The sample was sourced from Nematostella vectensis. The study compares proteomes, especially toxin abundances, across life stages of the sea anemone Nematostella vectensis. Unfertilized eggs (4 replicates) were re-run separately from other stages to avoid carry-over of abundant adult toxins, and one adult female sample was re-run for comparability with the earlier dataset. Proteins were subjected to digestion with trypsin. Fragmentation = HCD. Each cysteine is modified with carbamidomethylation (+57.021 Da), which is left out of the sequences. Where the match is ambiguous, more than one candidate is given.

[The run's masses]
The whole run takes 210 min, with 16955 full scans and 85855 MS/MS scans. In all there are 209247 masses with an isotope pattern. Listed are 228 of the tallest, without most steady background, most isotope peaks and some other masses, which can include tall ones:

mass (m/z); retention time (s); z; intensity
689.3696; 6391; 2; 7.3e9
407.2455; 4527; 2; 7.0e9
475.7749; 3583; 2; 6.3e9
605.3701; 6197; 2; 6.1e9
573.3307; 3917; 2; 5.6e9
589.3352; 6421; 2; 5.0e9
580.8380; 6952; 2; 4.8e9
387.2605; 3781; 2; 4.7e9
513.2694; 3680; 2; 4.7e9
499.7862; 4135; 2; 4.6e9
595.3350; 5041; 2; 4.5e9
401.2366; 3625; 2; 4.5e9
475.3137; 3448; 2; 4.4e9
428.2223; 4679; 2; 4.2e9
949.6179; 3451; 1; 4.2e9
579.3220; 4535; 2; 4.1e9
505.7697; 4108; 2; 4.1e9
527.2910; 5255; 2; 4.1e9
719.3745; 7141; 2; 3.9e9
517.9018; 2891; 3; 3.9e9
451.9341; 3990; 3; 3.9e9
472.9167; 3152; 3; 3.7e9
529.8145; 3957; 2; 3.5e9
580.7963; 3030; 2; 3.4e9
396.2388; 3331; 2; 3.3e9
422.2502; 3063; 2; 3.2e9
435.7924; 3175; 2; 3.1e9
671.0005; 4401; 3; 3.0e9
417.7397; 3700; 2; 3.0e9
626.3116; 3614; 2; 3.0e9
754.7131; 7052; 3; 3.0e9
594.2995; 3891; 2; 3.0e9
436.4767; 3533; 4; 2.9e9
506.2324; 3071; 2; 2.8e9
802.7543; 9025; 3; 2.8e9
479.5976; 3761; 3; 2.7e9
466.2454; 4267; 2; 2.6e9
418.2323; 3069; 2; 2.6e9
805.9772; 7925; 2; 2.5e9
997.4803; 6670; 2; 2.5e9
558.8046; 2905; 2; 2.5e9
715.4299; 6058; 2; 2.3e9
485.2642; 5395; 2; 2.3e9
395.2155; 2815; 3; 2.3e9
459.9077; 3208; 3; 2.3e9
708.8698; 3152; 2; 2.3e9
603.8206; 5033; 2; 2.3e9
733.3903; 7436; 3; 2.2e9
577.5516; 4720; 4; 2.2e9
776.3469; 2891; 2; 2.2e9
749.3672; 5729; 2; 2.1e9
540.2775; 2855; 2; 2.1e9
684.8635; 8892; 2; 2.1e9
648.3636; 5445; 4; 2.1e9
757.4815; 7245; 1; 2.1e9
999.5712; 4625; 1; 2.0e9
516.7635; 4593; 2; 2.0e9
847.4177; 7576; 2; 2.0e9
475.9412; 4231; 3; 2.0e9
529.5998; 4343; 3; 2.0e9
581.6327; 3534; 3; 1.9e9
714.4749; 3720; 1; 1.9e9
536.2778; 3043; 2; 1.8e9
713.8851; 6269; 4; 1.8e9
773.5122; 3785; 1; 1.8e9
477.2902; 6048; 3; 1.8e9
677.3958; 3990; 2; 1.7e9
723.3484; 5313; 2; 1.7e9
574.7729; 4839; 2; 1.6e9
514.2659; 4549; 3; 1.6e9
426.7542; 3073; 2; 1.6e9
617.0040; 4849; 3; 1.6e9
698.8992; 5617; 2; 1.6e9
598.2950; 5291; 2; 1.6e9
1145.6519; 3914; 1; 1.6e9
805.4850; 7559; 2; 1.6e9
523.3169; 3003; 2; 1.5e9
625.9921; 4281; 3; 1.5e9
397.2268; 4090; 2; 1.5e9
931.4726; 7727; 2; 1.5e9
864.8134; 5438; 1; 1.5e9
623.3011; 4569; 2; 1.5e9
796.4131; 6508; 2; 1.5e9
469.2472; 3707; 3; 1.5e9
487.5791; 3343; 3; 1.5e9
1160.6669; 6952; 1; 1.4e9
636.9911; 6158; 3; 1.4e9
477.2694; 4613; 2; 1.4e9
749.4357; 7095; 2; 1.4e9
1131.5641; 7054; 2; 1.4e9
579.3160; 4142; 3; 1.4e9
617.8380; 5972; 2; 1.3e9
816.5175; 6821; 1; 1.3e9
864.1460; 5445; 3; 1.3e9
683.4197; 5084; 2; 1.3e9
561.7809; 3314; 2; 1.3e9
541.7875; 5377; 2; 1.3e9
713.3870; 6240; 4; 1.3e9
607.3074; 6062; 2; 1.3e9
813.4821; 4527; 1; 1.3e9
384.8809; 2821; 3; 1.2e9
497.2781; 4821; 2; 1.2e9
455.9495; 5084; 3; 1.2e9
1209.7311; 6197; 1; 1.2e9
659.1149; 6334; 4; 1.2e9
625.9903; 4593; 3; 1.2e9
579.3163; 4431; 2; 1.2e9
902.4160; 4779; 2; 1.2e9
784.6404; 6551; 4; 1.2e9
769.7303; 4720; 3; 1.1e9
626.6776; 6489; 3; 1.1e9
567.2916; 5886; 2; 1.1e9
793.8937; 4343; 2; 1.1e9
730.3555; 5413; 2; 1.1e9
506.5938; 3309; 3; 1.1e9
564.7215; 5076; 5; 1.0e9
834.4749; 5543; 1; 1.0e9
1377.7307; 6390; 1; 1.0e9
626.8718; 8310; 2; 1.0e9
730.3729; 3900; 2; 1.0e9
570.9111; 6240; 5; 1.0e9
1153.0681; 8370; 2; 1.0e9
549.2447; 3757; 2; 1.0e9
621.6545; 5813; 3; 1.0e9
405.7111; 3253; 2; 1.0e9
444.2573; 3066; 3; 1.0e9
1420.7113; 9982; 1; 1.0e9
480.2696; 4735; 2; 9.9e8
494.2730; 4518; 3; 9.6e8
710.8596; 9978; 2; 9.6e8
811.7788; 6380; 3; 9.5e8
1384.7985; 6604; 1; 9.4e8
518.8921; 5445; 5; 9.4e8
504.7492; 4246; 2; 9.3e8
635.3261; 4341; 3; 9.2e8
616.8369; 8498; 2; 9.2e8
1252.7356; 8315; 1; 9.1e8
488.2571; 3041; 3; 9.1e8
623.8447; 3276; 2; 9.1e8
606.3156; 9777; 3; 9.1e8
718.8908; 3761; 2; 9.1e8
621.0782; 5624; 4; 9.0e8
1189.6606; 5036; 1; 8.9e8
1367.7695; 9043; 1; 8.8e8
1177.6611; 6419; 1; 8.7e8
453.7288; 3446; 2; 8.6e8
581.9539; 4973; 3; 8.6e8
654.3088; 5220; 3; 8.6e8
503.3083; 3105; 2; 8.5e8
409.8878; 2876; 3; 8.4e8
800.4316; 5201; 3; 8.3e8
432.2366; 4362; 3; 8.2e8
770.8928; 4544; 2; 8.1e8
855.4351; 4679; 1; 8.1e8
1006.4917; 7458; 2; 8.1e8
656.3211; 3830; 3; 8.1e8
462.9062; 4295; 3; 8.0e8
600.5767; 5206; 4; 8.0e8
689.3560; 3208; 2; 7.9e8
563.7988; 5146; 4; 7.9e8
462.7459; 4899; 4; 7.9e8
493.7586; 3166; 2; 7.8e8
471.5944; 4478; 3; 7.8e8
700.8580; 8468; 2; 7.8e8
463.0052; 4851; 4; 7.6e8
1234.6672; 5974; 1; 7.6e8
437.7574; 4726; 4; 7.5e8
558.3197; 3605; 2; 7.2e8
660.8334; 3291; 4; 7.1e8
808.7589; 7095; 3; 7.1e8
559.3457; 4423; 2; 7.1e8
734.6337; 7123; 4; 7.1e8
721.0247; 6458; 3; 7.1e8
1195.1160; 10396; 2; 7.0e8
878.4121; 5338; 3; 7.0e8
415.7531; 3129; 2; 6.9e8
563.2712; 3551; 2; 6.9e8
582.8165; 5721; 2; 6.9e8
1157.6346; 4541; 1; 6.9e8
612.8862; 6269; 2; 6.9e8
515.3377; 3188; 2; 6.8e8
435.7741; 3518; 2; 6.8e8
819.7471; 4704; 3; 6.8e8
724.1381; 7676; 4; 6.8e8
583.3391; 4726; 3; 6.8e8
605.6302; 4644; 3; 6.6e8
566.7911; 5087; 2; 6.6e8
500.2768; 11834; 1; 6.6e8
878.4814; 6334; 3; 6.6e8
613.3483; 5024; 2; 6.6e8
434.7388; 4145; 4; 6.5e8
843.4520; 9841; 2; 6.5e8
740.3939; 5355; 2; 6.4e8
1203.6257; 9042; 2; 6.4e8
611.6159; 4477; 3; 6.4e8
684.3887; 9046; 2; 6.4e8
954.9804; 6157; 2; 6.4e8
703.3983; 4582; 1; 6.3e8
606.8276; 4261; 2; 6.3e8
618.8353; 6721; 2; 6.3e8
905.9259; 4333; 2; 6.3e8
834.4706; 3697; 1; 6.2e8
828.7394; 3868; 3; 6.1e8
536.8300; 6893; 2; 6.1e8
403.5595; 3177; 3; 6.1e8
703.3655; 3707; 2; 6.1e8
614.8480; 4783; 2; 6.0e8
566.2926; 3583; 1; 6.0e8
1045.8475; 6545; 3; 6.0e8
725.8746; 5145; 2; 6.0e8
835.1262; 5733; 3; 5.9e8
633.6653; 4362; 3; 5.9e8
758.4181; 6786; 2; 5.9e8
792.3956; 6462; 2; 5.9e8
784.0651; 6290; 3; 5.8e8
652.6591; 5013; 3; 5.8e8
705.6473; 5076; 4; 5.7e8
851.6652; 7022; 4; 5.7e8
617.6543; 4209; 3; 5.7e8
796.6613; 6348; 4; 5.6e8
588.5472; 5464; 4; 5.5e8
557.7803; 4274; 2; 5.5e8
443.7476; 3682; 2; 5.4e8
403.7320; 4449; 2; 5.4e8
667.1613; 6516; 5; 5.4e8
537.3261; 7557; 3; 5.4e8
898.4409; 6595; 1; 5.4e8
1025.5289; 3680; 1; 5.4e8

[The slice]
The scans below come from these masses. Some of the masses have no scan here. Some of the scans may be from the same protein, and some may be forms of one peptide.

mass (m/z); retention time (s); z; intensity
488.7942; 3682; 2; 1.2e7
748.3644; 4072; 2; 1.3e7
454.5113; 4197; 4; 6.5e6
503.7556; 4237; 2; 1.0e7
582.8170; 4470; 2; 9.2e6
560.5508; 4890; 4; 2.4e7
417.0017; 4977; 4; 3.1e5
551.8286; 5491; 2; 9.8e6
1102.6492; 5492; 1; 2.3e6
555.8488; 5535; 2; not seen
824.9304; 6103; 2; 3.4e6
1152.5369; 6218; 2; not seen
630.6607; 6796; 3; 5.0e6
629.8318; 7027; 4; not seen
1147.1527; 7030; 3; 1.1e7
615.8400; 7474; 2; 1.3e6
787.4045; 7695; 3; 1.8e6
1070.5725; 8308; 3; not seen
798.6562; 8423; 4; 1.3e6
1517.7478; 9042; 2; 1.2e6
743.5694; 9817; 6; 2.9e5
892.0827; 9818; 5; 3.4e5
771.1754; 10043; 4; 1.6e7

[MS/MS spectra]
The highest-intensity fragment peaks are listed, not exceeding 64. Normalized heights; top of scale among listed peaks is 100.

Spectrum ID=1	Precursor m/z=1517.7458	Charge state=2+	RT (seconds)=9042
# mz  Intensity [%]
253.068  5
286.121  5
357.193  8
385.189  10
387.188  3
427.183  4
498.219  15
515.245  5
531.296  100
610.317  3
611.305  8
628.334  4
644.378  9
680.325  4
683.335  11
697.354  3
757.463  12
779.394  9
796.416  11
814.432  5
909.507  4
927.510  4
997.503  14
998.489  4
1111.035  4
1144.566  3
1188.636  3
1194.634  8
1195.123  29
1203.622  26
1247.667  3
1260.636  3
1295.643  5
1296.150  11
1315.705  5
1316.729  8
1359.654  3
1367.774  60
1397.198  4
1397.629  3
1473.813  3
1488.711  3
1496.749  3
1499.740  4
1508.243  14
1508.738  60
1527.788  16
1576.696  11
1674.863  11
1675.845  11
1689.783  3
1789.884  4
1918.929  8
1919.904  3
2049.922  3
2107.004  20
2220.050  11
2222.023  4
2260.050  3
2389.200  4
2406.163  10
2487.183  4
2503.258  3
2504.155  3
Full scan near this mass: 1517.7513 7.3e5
Assignment: QLSDAISVIGMEDFPDKWEDLLPGMVK as its M+1 isotope
Assignment confidence: secure
Protein: Exportin-2 (NEMVEDRAFT_v1g185581, A7S4K7)
Annotation: y_5 at 531.296, precursor-NH3 2+ at 1508.738, y_18 at 2107.004, y_13 at 1527.788, b_5-NH3 at 498.219, precursor-H2O 2+ at 1508.243, y_7 at 757.463, y_14 at 1674.863, y_19 at 2220.050, b_8-H2O at 796.416, y_23 2+ 13C at 1296.150, y_21 at 2406.163, int(PGMV) at 385.189, y_6 at 644.378, b_6-NH3 at 611.305, y_16 at 1918.929, int(PGM) at 286.121, b_8 at 814.432, y_23 2+ at 1295.643, y_11 at 1315.705, b_5 at 515.245, b_9-H2O at 909.507, y_15 at 1789.884, b_9 at 927.510, b_4-NH3 at 427.183, b_6 at 628.334, b_14-H2O at 1488.711, int(LSDA) at 387.188, b_20-NH3 at 2260.050, b_7-H2O at 697.354, b_6-H2O at 610.317, b_13 at 1359.654

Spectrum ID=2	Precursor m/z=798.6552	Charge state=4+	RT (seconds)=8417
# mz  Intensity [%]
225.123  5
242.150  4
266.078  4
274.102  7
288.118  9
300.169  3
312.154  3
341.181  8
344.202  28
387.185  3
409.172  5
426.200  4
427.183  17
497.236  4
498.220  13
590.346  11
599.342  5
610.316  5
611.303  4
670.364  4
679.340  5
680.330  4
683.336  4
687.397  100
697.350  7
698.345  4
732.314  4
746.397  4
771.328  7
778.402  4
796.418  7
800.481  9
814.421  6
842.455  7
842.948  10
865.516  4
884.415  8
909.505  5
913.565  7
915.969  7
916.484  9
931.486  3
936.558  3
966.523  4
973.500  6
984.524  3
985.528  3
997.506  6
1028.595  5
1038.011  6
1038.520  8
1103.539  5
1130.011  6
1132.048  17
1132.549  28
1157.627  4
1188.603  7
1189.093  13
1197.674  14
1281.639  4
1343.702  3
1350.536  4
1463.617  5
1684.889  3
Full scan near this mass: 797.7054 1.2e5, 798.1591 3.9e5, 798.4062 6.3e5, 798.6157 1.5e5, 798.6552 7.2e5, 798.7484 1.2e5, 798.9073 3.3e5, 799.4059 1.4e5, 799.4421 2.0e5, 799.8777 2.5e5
Assignment: QLSDAISVIGMEDFPDKWEDLLPGMVKR as its M+2 isotope
Assignment confidence: secure
Protein: Exportin-2 (NEMVEDRAFT_v1g185581, A7S4K7)
Annotation: y_6 at 687.397, y_6 2+ at 344.202, y_19 2+ 13C at 1132.549, y_19 2+ at 1132.048, b_4-NH3 at 427.183, b_5-NH3 at 498.220, y_5 at 590.346, y_7 at 800.481, y_17 2+ 13C at 1038.520, int(PDK) at 341.181, b_7-H2O at 697.350, int(SDA) at 274.102, y_20 2+ at 1188.603, int(PDKWED) at 771.328, y_8 at 913.565, y_14 2+ at 842.455, y_15 2+ at 915.969, b_8-H2O at 796.418, b_20-H2O 2+ at 1130.011, b_8 at 814.421, y_16 2+ at 973.500, y_17 2+ at 1038.011, b_2-NH3 at 225.123, b_9-H2O at 909.505, y_9 at 1028.595, y_18 2+ at 1103.539, b_6-H2O at 610.316, b_10-H2O at 966.523, y_22 2+ at 1281.639, y_10 at 1157.627, b_4-H2O at 426.200, b_6-NH3 at 611.303, b_7-NH3 at 698.345, y_6-NH3 at 670.364, b_2 at 242.150, b_5-H2O at 497.236, int(LSDA) at 387.185, b_3-NH3 at 312.154, y_11 at 1343.702, b_10 13C at 985.528, b_10 at 984.524

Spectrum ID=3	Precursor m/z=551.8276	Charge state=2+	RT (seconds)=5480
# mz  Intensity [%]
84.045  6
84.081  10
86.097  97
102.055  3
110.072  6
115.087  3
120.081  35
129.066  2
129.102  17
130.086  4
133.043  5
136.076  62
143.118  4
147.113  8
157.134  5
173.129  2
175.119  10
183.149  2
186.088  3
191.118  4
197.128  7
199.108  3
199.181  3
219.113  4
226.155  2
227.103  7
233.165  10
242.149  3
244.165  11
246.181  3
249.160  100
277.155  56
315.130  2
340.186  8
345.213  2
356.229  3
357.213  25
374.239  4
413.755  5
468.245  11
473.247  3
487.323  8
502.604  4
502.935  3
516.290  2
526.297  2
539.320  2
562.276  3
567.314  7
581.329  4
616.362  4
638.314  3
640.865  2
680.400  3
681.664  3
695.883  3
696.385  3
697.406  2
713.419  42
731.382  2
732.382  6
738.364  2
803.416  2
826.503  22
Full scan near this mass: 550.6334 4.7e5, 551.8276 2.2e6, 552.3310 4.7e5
Assignment: YILPELQVK
Assignment confidence: secure
Protein: Exportin-2 (NEMVEDRAFT_v1g185581, A7S4K7)
Annotation: a_2 at 249.160, L/I immonium at 86.097, Y immonium at 136.076, b_2 at 277.155, y_6 at 713.419, y_6 2+ at 357.213, y_7 at 826.503, y_1-H2O at 129.102, int(PELQ) at 468.245, y_4 2+ at 244.165, K-NH3 immonium at 84.081, y_4 at 487.323, y_1 at 147.113, int(LPE) at 340.186, int(PE) at 227.103, int(PELQV) at 567.314, E-H2O immonium at 84.045, y_7 2+ at 413.755, y_5 at 616.362, y_1-NH3 at 130.086, y_3 at 374.239, E immonium at 102.055, int(LQ) at 242.149, y_6-NH3 at 696.385, int(PE-CO) at 199.108, y_3-H2O at 356.229, y_2 at 246.181

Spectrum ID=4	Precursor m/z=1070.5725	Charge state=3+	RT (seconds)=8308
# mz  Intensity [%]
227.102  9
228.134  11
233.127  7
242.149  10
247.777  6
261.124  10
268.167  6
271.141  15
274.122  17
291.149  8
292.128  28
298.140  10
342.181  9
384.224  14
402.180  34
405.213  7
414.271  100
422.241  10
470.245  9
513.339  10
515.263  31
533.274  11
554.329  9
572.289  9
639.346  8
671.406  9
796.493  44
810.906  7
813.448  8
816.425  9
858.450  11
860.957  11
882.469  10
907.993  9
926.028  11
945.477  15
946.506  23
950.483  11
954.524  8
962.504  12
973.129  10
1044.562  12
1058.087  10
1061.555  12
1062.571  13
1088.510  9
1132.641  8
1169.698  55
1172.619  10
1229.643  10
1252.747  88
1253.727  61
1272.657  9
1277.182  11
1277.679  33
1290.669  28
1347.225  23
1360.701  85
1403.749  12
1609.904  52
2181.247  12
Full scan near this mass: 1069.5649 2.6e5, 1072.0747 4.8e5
Assignment: MAAQIIGN(+0.98)MYSLTDTKDLAPYLPSVVPGLK as its M+2 isotope
Assignment confidence: probable
Protein: TOG domain-containing protein (NEMVEDRAFT_v1g168356, A7SAH1)
Annotation: y_4 at 414.271, y_11 at 1169.698, y_8 at 796.493, b_4 at 402.180, b_5 at 515.263, y_24 2+ at 1290.669, b_3 at 274.122, int(AAQ) at 271.141, int(AAQI) at 384.224, y_26 2+ at 1403.749, y_5 at 513.339, int(PGL) at 268.167

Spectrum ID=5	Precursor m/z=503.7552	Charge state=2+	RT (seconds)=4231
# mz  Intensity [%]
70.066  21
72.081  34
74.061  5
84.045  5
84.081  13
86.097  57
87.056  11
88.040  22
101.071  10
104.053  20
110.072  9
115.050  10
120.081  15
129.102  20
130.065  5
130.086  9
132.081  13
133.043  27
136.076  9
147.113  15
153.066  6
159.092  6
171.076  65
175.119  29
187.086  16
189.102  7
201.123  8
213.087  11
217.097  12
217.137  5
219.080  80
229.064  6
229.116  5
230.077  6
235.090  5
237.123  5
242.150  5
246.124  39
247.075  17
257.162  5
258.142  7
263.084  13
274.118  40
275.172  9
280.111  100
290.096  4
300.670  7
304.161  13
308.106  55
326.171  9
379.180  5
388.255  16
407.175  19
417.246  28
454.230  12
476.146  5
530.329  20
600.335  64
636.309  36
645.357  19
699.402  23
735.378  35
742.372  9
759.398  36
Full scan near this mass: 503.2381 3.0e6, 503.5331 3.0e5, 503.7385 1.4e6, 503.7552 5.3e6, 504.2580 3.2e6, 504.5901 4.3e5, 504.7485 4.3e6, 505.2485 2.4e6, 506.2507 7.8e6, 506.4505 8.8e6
Assignment: CFVPDLQK
Assignment confidence: secure
Protein: Exportin-2 (NEMVEDRAFT_v1g185581, A7S4K7)
Annotation: a_2 at 280.111, y_5 at 600.335, L/I immonium at 86.097, b_2 at 308.106, V immonium at 72.081, a_1 at 133.043, y_6 at 699.402, D immonium at 88.040, P immonium at 70.066, y_1-H2O at 129.102, b_3 at 407.175, y_3 at 388.255, y_1 at 147.113, F immonium at 120.081, K-NH3 immonium at 84.081, int(PDLQ) at 454.230, Q immonium at 101.071, y_1-NH3 at 130.086, int(PDL) at 326.171, y_2 at 275.172, y_2-NH3 at 258.142, y_5 2+ at 300.670, Q-NH3 immonium at 84.045, a_3 at 379.180, y_2-H2O at 257.162, b_2-H2O at 290.096
Probable co-eluting peptide: DMNDIIER/2 at m/z 503.24, with y_1 at 175.119, b_2 at 247.075, y_2 at 304.161, y_3 at 417.246, b_4 at 476.146, y_4 at 530.329, y_5 at 645.357, y_6 at 759.398

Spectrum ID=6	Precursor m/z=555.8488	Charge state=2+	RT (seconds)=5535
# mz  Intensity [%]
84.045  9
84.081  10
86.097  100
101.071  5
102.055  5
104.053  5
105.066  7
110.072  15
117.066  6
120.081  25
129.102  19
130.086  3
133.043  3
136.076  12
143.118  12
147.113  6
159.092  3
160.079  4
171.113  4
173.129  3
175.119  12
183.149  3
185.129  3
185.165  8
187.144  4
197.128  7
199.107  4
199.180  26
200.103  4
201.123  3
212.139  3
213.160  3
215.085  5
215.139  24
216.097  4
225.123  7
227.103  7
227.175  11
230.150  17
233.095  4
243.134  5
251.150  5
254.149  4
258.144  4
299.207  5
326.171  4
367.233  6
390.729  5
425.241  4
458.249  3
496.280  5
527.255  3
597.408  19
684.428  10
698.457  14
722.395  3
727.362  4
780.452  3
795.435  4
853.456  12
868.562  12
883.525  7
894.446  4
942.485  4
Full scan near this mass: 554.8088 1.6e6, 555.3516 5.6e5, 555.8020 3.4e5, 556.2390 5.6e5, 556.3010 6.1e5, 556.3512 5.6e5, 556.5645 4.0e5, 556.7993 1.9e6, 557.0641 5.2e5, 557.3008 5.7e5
Assignment: ELGITPVIIR
Assignment confidence: probable
Protein: Uncharacterized protein (NEMVEDRAFT_v1g103525, A7S3X4)
Annotation: L/I immonium at 86.097, a_2 at 215.139, y_5 at 597.408, y_6 at 698.457, y_8 at 868.562, y_1 at 175.119, E-H2O immonium at 84.045, b_2-H2O at 225.123, y_5 2+ at 299.207, a_1 at 102.055, b_5-H2O at 496.280, b_2 at 243.134

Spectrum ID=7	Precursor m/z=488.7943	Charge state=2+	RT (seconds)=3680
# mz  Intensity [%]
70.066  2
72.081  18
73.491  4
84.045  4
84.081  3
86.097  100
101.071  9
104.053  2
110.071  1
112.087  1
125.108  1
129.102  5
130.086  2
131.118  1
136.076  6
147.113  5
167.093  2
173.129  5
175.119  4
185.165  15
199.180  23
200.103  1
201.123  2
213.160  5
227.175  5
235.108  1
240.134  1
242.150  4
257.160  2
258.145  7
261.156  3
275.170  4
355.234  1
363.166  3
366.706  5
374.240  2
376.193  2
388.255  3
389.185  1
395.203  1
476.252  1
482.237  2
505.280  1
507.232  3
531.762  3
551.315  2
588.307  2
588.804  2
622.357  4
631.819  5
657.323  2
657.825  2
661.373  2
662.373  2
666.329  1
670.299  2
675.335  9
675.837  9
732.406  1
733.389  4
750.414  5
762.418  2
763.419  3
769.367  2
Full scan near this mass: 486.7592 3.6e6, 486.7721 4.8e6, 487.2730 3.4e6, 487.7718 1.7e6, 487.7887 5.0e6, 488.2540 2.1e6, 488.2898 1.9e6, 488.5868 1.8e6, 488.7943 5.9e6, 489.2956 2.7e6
Assignment: LLQAYIQK
Assignment confidence: secure
Protein: Exportin-2 (NEMVEDRAFT_v1g185581, A7S4K7)
Annotation: L/I immonium at 86.097, a_2 at 199.180, Q immonium at 101.071, y_2-NH3 at 258.145, Y immonium at 136.076, b_2 at 227.175, y_6 at 750.414, y_1-H2O at 129.102, y_1 at 147.113, y_6-NH3 at 733.389, y_5 at 622.357, Q-NH3 immonium at 84.045, int(LQ) at 242.150, y_2 at 275.170, y_3 at 388.255, K-NH3 immonium at 84.081, int(QAY) at 363.166, y_2-H2O at 257.160, y_4 at 551.315, y_1-NH3 at 130.086, int(LQAY) at 476.252, int(QA) at 200.103, b_3 at 355.234, int(AY) at 235.108

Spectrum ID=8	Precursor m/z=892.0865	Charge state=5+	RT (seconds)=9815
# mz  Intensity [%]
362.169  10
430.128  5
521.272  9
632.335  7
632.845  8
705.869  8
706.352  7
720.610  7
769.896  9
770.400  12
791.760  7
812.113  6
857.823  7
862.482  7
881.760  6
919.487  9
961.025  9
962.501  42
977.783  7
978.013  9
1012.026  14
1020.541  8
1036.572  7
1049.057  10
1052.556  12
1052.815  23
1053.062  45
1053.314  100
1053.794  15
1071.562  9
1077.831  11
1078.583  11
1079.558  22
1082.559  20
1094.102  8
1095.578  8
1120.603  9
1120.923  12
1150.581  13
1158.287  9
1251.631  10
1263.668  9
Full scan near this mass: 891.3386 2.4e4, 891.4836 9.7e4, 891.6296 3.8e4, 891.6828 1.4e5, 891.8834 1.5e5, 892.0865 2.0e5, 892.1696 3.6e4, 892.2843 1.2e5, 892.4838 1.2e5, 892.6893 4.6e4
Assignment: FVDAIWHLLLSTSNNIKHDLLVSNAIQFLASVSERPNYK as its M+3 isotope
Assignment confidence: favoured
Runners-up: FVDAIWHLLLSTSN(+0.98)NIKHDLLVSNAIQFLASVSERPNYK as its M+2 isotope - outside chance; FVDAIWHLLLSTSNN(+0.98)IKHDLLVSNAIQFLASVSERPNYK as its M+2 isotope - outside chance
Protein: Exportin-2 (NEMVEDRAFT_v1g185581, A7S4K7)
Annotation for the leading candidate: y_17 2+ at 962.501, y_9 at 1079.558, y_29 3+ at 1082.559, y_18 2+ at 1012.026, y_10 at 1150.581, y_13 2+ 13C at 770.400, b_3 at 362.169, y_4 at 521.272, y_11 at 1263.668, y_13 2+ at 769.896, b_9 at 1095.578, y_12 2+ at 705.869, b_18-H2O 2+ at 1036.572, y_11 2+ at 632.335

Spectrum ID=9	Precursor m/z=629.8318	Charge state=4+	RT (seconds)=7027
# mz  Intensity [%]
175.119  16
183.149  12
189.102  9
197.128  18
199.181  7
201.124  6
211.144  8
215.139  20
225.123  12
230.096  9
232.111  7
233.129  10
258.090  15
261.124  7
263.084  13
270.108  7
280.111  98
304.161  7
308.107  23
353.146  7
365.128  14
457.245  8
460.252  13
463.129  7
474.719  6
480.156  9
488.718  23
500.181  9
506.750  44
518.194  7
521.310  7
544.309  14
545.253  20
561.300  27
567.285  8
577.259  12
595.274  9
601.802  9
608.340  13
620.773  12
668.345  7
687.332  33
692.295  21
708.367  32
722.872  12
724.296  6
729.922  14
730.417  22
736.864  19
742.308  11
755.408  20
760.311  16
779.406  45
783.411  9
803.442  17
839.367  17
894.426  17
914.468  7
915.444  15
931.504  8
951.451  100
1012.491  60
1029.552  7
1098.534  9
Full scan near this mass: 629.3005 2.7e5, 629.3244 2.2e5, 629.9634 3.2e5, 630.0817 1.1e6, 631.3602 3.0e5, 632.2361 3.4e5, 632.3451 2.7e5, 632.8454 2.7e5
Assignment: RFESGDFHLINGVLQTAHSLFK
Assignment confidence: probable
Protein: Exportin-2 (NEMVEDRAFT_v1g185581, A7S4K7)
Annotation: b_12 2+ at 687.332, b_8 2+ at 488.718, b_6 at 692.295, b_9 2+ at 545.253, b_13 2+ at 736.864, b_7 at 839.367, y_7 at 803.442, b_10 2+ at 601.802, y_8 at 931.504, y_8-H2O 2+ at 457.245, y_8-NH3 at 914.468

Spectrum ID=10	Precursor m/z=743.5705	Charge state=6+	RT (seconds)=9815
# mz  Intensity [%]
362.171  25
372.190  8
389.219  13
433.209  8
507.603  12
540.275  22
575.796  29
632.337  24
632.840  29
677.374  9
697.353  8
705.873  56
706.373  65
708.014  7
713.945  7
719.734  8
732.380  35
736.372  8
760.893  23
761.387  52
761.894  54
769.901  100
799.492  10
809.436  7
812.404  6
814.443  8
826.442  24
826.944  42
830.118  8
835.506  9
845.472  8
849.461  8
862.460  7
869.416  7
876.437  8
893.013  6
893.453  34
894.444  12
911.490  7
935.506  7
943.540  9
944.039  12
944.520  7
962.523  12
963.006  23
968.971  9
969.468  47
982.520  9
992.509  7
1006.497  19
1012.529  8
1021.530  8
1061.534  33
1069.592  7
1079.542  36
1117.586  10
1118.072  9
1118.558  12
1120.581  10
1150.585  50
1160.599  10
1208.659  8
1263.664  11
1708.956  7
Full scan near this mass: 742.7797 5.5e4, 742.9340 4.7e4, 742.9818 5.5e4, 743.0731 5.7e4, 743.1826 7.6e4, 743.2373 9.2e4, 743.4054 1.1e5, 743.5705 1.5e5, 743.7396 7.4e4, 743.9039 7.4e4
Assignment: FVDAIWHLLLSTSNNIKHDLLVSN(+0.98)AIQFLASVSERPNYK as its M+2 isotope
Assignment confidence: uncertain
Runners-up: FVDAIWHLLLSTSNNIKHDLLVSNAIQFLASVSERPNYK as its M+3 isotope - outside chance
Protein: Exportin-2 (NEMVEDRAFT_v1g185581, A7S4K7)
Annotation for the leading candidate: y_13 2+ at 769.901, y_12 2+ 13C at 706.373, y_12 2+ at 705.873, y_13-NH3 2+ 13C at 761.894, y_13-NH3 2+ at 761.387, y_10 at 1150.585, y_14 2+ 13C at 826.944, y_9 at 1079.542, b_6 at 732.380, y_7 at 893.453, y_9-H2O at 1061.534, y_10 2+ at 575.796, y_11 2+ 13C at 632.840, b_3 at 362.171, y_11 2+ at 632.337, y_14 2+ at 826.442, y_17 2+ at 963.006, y_13-H2O 2+ at 760.893, y_9 2+ at 540.275, int(IQF) at 389.219, y_11 at 1263.664, y_30 3+ at 1120.581, b_8 at 982.520, y_5 at 677.374, b_10 at 1208.659, b_4 at 433.209, y_7-NH3 at 876.437, y_18 2+ at 1012.529, y_12-NH3 2+ at 697.353, b_7 at 869.416, y_8 at 992.509, b_24 3+ at 911.490

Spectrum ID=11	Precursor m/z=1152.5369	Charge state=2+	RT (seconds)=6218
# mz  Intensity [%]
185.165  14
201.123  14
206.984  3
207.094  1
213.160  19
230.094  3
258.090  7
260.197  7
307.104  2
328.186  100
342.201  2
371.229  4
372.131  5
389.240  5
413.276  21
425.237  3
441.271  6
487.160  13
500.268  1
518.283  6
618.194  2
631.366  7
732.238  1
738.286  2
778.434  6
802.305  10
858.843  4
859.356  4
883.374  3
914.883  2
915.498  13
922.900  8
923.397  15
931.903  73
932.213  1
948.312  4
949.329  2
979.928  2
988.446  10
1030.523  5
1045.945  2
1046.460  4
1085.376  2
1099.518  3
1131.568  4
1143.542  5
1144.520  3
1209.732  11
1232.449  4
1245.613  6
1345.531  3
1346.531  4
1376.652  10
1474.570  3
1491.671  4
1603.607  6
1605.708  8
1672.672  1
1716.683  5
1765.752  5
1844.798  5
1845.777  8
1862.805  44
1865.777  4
Assignment: IVDIPCNDMNTDHFLEEIK as its M+1 isotope
Assignment confidence: secure
Protein: Uncharacterized protein (NEMVEDRAFT_v1g103525, A7S3X4)
Annotation: b_3 at 328.186, y_15 2+ at 931.903, y_15 at 1862.805, a_4 at 413.276, b_2 at 213.160, y_15-NH3 2+ at 923.397, a_2 at 185.165, y_7 at 915.498, int(PCND) at 487.160, y_16 2+ at 988.446, y_11 at 1376.652, y_15-H2O 2+ at 922.900, y_15-NH3 at 1845.777, y_13 at 1605.708, y_5 at 631.366, int(PC) at 258.090, y_2 at 260.197, y_4 at 518.283, y_10 at 1245.613, b_4 at 441.271, y_6 at 778.434, y_15-H2O at 1844.798, y_3 at 389.240, y_14 at 1765.752, y_8 at 1030.523, int(PCN) at 372.131, y_9 at 1131.568, y_3-H2O at 371.229, y_12 at 1491.671, int(PC-CO) at 230.094, int(VDIP) at 425.237, y_14 2+ at 883.374, y_16-NH3 2+ at 979.928, y_4-H2O at 500.268

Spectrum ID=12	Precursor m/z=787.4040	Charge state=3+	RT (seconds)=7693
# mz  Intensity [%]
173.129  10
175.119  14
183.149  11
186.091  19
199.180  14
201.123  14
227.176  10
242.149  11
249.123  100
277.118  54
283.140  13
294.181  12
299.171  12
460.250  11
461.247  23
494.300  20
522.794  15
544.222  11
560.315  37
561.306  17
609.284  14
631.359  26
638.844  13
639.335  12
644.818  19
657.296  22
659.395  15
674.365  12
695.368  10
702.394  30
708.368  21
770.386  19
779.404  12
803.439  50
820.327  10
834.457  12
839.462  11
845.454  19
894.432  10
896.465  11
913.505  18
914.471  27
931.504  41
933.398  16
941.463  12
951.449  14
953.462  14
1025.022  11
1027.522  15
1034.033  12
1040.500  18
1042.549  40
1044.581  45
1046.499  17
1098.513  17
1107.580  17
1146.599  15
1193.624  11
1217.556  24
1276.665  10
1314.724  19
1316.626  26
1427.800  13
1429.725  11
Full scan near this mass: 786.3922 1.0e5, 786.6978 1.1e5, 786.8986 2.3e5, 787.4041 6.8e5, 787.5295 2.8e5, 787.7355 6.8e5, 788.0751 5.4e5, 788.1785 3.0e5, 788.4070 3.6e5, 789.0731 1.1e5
Compared with scan 9, the neutral mass is about 156.11 Da lighter. Shared peaks include scan 9's y_7 and y_8. Shifted by that mass, divided by the ion's charge: that scan's b_12 2+ to 609.284 (b_11 2+ here).
Assignment: FESGDFHLINGVLQTAHSLFK
Assignment confidence: secure
Protein: Exportin-2 (NEMVEDRAFT_v1g185581, A7S4K7)
Annotation: a_2 at 249.123, b_2 at 277.118, y_7 at 803.439, y_9 at 1044.581, y_8 at 931.504, y_19 2+ at 1042.549, y_6 at 702.394, y_8-NH3 at 914.471, y_5 at 631.359, b_12 at 1316.626, b_11 at 1217.556, y_4 at 494.300, b_14-H2O 2+ at 770.386, y_12 at 1314.724, y_8-H2O at 913.505, b_9 at 1046.499, b_8 at 933.398, y_9 2+ at 522.794, int(LI-CO) at 199.180, b_11 2+ at 609.284, int(SL) at 201.123, y_13 at 1427.800, b_19 2+ at 1034.033, y_2 at 294.181, b_14 2+ at 779.404, int(LQ) at 242.149, b_13 at 1429.725, b_19-H2O 2+ at 1025.022, y_15 2+ at 839.462, int(SL-CO) at 173.129, int(LI) at 227.176, b_7 at 820.327, y_19 3+ at 695.368

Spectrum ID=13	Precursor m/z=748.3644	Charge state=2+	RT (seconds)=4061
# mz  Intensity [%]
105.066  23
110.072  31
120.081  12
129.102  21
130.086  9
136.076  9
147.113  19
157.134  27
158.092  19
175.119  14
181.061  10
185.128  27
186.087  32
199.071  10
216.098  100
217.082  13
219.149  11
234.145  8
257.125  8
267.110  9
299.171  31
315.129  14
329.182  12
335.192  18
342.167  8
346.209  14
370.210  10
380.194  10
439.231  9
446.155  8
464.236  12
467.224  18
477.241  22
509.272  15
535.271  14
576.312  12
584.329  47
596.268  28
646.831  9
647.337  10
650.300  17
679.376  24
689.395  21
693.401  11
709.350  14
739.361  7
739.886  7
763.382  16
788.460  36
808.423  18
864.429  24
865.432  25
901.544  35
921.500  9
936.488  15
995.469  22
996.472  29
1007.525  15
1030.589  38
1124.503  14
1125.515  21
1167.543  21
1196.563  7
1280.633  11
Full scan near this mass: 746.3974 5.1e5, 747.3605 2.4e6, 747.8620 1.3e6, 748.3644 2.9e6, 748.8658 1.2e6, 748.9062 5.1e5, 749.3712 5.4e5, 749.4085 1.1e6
Assignment: SQICDNVGLYAQK
Assignment confidence: secure
Protein: Exportin-2 (NEMVEDRAFT_v1g185581, A7S4K7)
Annotation: b_2 at 216.098, y_6 at 679.376, y_10 at 1167.543, y_1-H2O at 129.102, y_1 at 147.113, y_4 at 509.272, y_9 at 1007.525, y_3 at 346.209, b_3 at 329.182, y_11 at 1280.633, b_2-NH3 at 199.071, y_1-NH3 at 130.086, Y immonium at 136.076, precursor-H2O 2+ at 739.361

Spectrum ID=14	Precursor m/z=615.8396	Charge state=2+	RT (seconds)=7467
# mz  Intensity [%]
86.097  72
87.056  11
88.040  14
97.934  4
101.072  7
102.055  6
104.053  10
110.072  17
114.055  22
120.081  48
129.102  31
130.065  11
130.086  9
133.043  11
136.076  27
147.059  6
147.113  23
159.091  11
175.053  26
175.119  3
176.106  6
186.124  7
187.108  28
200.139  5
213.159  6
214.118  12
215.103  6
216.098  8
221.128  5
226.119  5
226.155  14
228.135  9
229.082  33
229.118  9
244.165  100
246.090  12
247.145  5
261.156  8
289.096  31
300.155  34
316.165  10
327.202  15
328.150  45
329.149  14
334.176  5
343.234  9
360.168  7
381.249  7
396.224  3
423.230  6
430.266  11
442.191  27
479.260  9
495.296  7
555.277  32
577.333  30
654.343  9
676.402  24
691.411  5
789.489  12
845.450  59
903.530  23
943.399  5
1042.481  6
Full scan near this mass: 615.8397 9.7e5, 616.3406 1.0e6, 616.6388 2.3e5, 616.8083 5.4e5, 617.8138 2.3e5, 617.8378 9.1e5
Assignment: (+42.01)-ADVNLVFSVPK
Assignment confidence: secure
Protein: Uncharacterized protein (NEMVEDRAFT_v1g103525, A7S3X4)
Annotation: y_2 at 244.165, L/I immonium at 86.097, F immonium at 120.081, b_3 at 328.150, a_3 at 300.155, b_2 at 229.082, b_5 at 555.277, y_1-H2O at 129.102, y_5 at 577.333, int(SV) at 187.108, b_4 at 442.191, y_6 at 676.402, y_8 at 903.530, y_1 at 147.113, b_1 at 114.055, int(VNL) at 327.202, y_2-H2O at 226.155, D immonium at 88.040, y_7 at 789.489, int(VN) at 214.118, N immonium at 87.056, y_4 at 430.266, int(VFS-H2O) at 316.165, b_6 at 654.343, y_1-NH3 at 130.086, y_3 at 343.234, int(NL) at 228.135, int(VN-CO) at 186.124, int(DV) at 215.103, int(LV) at 213.159, int(VF) at 247.145, int(NL-CO) at 200.139, int(VFS) at 334.176

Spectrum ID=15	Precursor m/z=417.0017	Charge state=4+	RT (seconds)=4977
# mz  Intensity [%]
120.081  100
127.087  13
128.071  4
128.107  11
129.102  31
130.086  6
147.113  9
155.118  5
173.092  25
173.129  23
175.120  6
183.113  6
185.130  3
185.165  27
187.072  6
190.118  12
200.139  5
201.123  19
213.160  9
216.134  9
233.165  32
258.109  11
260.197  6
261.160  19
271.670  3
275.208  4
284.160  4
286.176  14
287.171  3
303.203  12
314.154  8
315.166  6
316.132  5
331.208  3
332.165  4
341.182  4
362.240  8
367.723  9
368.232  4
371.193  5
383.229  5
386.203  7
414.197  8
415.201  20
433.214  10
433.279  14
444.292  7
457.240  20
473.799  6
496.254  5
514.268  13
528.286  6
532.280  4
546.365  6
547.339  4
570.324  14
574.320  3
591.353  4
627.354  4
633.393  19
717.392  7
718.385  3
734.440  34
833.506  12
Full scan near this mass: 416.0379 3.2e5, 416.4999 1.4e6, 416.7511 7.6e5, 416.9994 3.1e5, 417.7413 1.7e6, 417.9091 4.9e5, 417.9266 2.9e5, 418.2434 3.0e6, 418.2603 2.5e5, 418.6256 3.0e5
Assignment: AKDAAIFLVTSLASKK as its M+2 isotope
Assignment confidence: secure
Protein: Exportin-2 (NEMVEDRAFT_v1g185581, A7S4K7)
Annotation: F immonium at 120.081, y_7 at 734.440, int(IF-CO) at 233.165, y_1-H2O at 129.102, int(LV-CO) at 185.165, int(VT-CO) at 173.129, b_5 at 457.240, int(VT) at 201.123, int(IF) at 261.160, y_6 at 633.393, b_6 at 570.324, y_4 at 433.279, y_8 at 833.506, int(DAA) at 258.109, int(LV) at 213.160, int(SK) at 216.134, y_1 at 147.113, y_7 2+ at 367.723, y_3 at 362.240, b_7 at 717.392, b_4 at 386.203, y_5 at 546.365, b_3 at 315.166, y_1-NH3 at 130.086, int(DA) at 187.072, y_9 2+ at 473.799, b_2-NH3 at 183.113, int(DAAI) at 371.193, b_2 at 200.139, y_2 at 275.208, y_10 2+ at 547.339, a_3 at 287.171, int(AI) at 185.130

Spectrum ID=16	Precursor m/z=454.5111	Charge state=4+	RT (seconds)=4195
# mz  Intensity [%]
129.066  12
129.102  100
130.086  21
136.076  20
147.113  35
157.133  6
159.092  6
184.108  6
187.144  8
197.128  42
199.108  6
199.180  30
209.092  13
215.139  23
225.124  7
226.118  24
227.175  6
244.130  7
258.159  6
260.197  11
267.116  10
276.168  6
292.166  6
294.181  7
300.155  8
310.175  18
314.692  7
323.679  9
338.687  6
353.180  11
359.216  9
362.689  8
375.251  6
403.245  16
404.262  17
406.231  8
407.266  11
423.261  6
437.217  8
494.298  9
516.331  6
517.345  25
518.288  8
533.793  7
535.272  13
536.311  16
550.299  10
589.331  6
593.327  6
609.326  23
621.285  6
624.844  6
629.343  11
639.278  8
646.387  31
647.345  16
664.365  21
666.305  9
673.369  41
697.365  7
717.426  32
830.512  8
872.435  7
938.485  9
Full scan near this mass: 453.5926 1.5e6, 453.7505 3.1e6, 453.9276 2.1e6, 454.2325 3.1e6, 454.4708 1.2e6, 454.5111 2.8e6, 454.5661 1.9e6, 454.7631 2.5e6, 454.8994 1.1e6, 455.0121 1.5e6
Assignment: LLDKPTSETLAEITRK
Assignment confidence: secure
Protein: TOG domain-containing protein (NEMVEDRAFT_v1g168356, A7SAH1)
Annotation: y_1-H2O at 129.102, y_12 2+ at 673.369, y_1 at 147.113, y_6 at 717.426, y_5 at 646.387, a_2 at 199.180, y_4 at 517.345, y_12-H2O 2+ at 664.365, y_1-NH3 at 130.086, y_3 at 404.262, y_6 2+ at 359.216, y_7 at 830.512, y_5-H2O 2+ at 314.692, b_2 at 227.175, y_11 2+ at 624.844

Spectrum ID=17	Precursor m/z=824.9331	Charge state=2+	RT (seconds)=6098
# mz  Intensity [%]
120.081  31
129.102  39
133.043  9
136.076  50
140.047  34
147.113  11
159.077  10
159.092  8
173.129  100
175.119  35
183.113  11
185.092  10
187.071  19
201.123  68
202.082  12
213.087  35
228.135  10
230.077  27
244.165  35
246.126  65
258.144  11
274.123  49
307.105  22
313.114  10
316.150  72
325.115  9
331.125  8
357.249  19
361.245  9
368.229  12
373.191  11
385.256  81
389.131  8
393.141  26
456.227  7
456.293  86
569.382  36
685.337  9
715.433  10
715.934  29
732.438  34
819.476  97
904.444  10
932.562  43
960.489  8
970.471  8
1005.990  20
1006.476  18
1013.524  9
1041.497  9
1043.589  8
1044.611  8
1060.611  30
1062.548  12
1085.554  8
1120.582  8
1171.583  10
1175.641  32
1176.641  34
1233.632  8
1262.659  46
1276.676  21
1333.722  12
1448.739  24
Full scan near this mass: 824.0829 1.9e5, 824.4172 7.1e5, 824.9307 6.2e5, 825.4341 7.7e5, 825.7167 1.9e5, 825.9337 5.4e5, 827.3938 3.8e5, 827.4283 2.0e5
Assignment: SLDASDQLSYIAPLR
Assignment confidence: secure
Protein: TOG domain-containing protein (NEMVEDRAFT_v1g168356, A7SAH1)
Annotation: a_2 at 173.129, y_7 at 819.476, y_4 at 456.293, y_3 at 385.256, b_3 at 316.150, b_2 at 201.123, Y immonium at 136.076, y_11 at 1262.659, y_8 at 932.562, y_5 at 569.382, y_1 at 175.119, y_6 at 732.438, y_10 13C at 1176.641, y_10 at 1175.641, y_9 at 1060.611, y_13 at 1448.739, int(DA) at 187.071, y_12 at 1333.722, y_3-NH3 at 368.229, b_2-H2O at 183.113, int(AS) at 159.077, int(SDQ-H2O) at 313.114, int(SDQ) at 331.125, y_9-NH3 at 1043.589, int(DASD) at 389.131

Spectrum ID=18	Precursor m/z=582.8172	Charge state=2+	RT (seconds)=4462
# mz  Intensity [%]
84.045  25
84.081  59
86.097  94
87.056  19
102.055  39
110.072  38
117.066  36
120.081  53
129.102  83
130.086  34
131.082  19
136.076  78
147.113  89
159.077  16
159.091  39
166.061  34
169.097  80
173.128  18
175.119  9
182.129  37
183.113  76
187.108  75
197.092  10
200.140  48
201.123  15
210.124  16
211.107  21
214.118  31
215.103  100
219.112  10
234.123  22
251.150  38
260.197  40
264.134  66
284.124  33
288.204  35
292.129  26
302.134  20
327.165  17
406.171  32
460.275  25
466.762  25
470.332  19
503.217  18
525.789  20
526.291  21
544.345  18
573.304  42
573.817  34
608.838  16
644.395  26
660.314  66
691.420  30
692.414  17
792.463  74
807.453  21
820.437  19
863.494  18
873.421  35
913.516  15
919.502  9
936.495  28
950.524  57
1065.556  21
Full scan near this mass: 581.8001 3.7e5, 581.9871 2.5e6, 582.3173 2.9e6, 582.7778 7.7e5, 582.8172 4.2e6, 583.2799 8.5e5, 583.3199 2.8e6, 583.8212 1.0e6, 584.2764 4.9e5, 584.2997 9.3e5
Assignment: VDSATFNAVIK
Assignment confidence: secure
Protein: Uncharacterized protein (NEMVEDRAFT_v1g103525, A7S3X4)
Annotation: b_2 at 215.103, L/I immonium at 86.097, y_1 at 147.113, y_1-H2O at 129.102, a_2 at 187.108, y_7 at 792.463, K-NH3 immonium at 84.081, y_9 at 950.524, F immonium at 120.081, y_2 at 260.197, precursor-H2O 2+ at 573.817, y_1-NH3 at 130.086, b_3-H2O at 284.124, y_6 at 691.420, y_9-H2O 2+ at 466.762, y_10 at 1065.556, b_3 at 302.134, N immonium at 87.056, y_8 at 863.494, y_5 at 544.345, b_2-H2O at 197.092

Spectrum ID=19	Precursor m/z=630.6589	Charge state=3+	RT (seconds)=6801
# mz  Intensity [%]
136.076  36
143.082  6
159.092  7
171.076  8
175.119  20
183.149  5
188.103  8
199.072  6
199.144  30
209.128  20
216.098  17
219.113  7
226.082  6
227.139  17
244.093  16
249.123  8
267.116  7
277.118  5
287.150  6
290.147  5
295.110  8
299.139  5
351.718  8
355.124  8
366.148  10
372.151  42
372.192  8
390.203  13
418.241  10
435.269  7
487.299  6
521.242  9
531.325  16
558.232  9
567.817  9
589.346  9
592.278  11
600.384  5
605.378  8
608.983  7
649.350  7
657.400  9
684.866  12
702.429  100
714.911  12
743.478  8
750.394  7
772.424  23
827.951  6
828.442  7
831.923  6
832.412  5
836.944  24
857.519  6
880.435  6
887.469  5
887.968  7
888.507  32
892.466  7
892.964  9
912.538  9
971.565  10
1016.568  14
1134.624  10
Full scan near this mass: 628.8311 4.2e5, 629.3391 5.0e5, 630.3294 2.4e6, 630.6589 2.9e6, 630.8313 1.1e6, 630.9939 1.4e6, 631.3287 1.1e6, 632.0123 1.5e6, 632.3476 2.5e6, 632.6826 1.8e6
Assignment: N(+0.98)TEDDTIRETLLQALR as its M+1 isotope
Assignment confidence: uncertain
Runners-up: NTEDDTIRETLLQALR as its M+2 isotope - outside chance
Protein: TOG domain-containing protein (NEMVEDRAFT_v1g168356, A7SAH1)
Annotation for the leading candidate: y_14 2+ at 836.944, y_13 2+ at 772.424, y_1 at 175.119, y_12 2+ at 714.911, y_11 2+ at 657.400, y_14-NH3 2+ at 828.442, y_15 2+ 13C at 887.968, b_2-H2O at 199.072, y_14-H2O 2+ at 827.951, y_4 at 487.299, y_5 at 600.384, y_15 2+ at 887.469

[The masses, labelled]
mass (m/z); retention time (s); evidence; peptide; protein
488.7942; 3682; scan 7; LLQAYIQK; Exportin-2 (A7S4K7)
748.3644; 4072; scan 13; SQICDNVGLYAQK; Exportin-2 (A7S4K7)
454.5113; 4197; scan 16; LLDKPTSETLAEITRK; TOG domain-containing protein (A7SAH1)
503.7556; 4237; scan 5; CFVPDLQK; Exportin-2 (A7S4K7)
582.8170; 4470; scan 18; VDSATFNAVIK; Uncharacterized protein (A7S3X4)
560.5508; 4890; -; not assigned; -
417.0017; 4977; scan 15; AKDAAIFLVTSLASKK as its M+2 isotope; Exportin-2 (A7S4K7)
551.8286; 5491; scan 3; YILPELQVK; Exportin-2 (A7S4K7)
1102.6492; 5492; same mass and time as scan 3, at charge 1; YILPELQVK; Exportin-2 (A7S4K7)
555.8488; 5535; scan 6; ELGITPVIIR; Uncharacterized protein (A7S3X4)
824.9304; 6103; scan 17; SLDASDQLSYIAPLR; TOG domain-containing protein (A7SAH1)
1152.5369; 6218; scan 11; IVDIPCNDMNTDHFLEEIK as its M+1 isotope; Uncharacterized protein (A7S3X4)
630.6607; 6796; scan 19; N(+0.98)TEDDTIRETLLQALR as its M+1 isotope (uncertain); TOG domain-containing protein (A7SAH1)
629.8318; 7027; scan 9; RFESGDFHLINGVLQTAHSLFK; Exportin-2 (A7S4K7)
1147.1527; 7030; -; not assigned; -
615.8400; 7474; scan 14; (+42.01)-ADVNLVFSVPK; Uncharacterized protein (A7S3X4)
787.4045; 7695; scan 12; FESGDFHLINGVLQTAHSLFK; Exportin-2 (A7S4K7)
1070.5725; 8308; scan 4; MAAQIIGN(+0.98)MYSLTDTKDLAPYLPSVVPGLK as its M+2 isotope; TOG domain-containing protein (A7SAH1)
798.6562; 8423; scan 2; QLSDAISVIGMEDFPDKWEDLLPGMVKR as its M+2 isotope; Exportin-2 (A7S4K7)
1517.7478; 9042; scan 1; QLSDAISVIGMEDFPDKWEDLLPGMVK as its M+1 isotope; Exportin-2 (A7S4K7)
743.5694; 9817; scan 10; FVDAIWHLLLSTSNNIKHDLLVSN(+0.98)AIQFLASVSERPNYK as its M+2 isotope (uncertain); Exportin-2 (A7S4K7)
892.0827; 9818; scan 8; FVDAIWHLLLSTSNNIKHDLLVSNAIQFLASVSERPNYK as its M+3 isotope (uncertain); Exportin-2 (A7S4K7)
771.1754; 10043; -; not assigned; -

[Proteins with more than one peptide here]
- Scans 1, 2, 3, 5, 7, 8, 9, 10, 12, 13 and 15: 10 peptides of Exportin-2 (NEMVEDRAFT_v1g185581, A7S4K7). These scans cover residues 68-116, 227-239, 251-289, 384-399, 422-430, 665-672 and 781-788 of its 926 residues.
- Scans 4, 16, 17 and 19: 4 peptides of TOG domain-containing protein (NEMVEDRAFT_v1g168356, A7SAH1). These scans cover residues 291-320, 878-892, 1050-1065 and 1290-1305 of its 1330 residues.
- Scans 6, 11, 14 and 18: 4 peptides of Uncharacterized protein (NEMVEDRAFT_v1g103525, A7S3X4). These scans cover residues 2-12, 47-57, 178-196 and 201-210 of its 271 residues.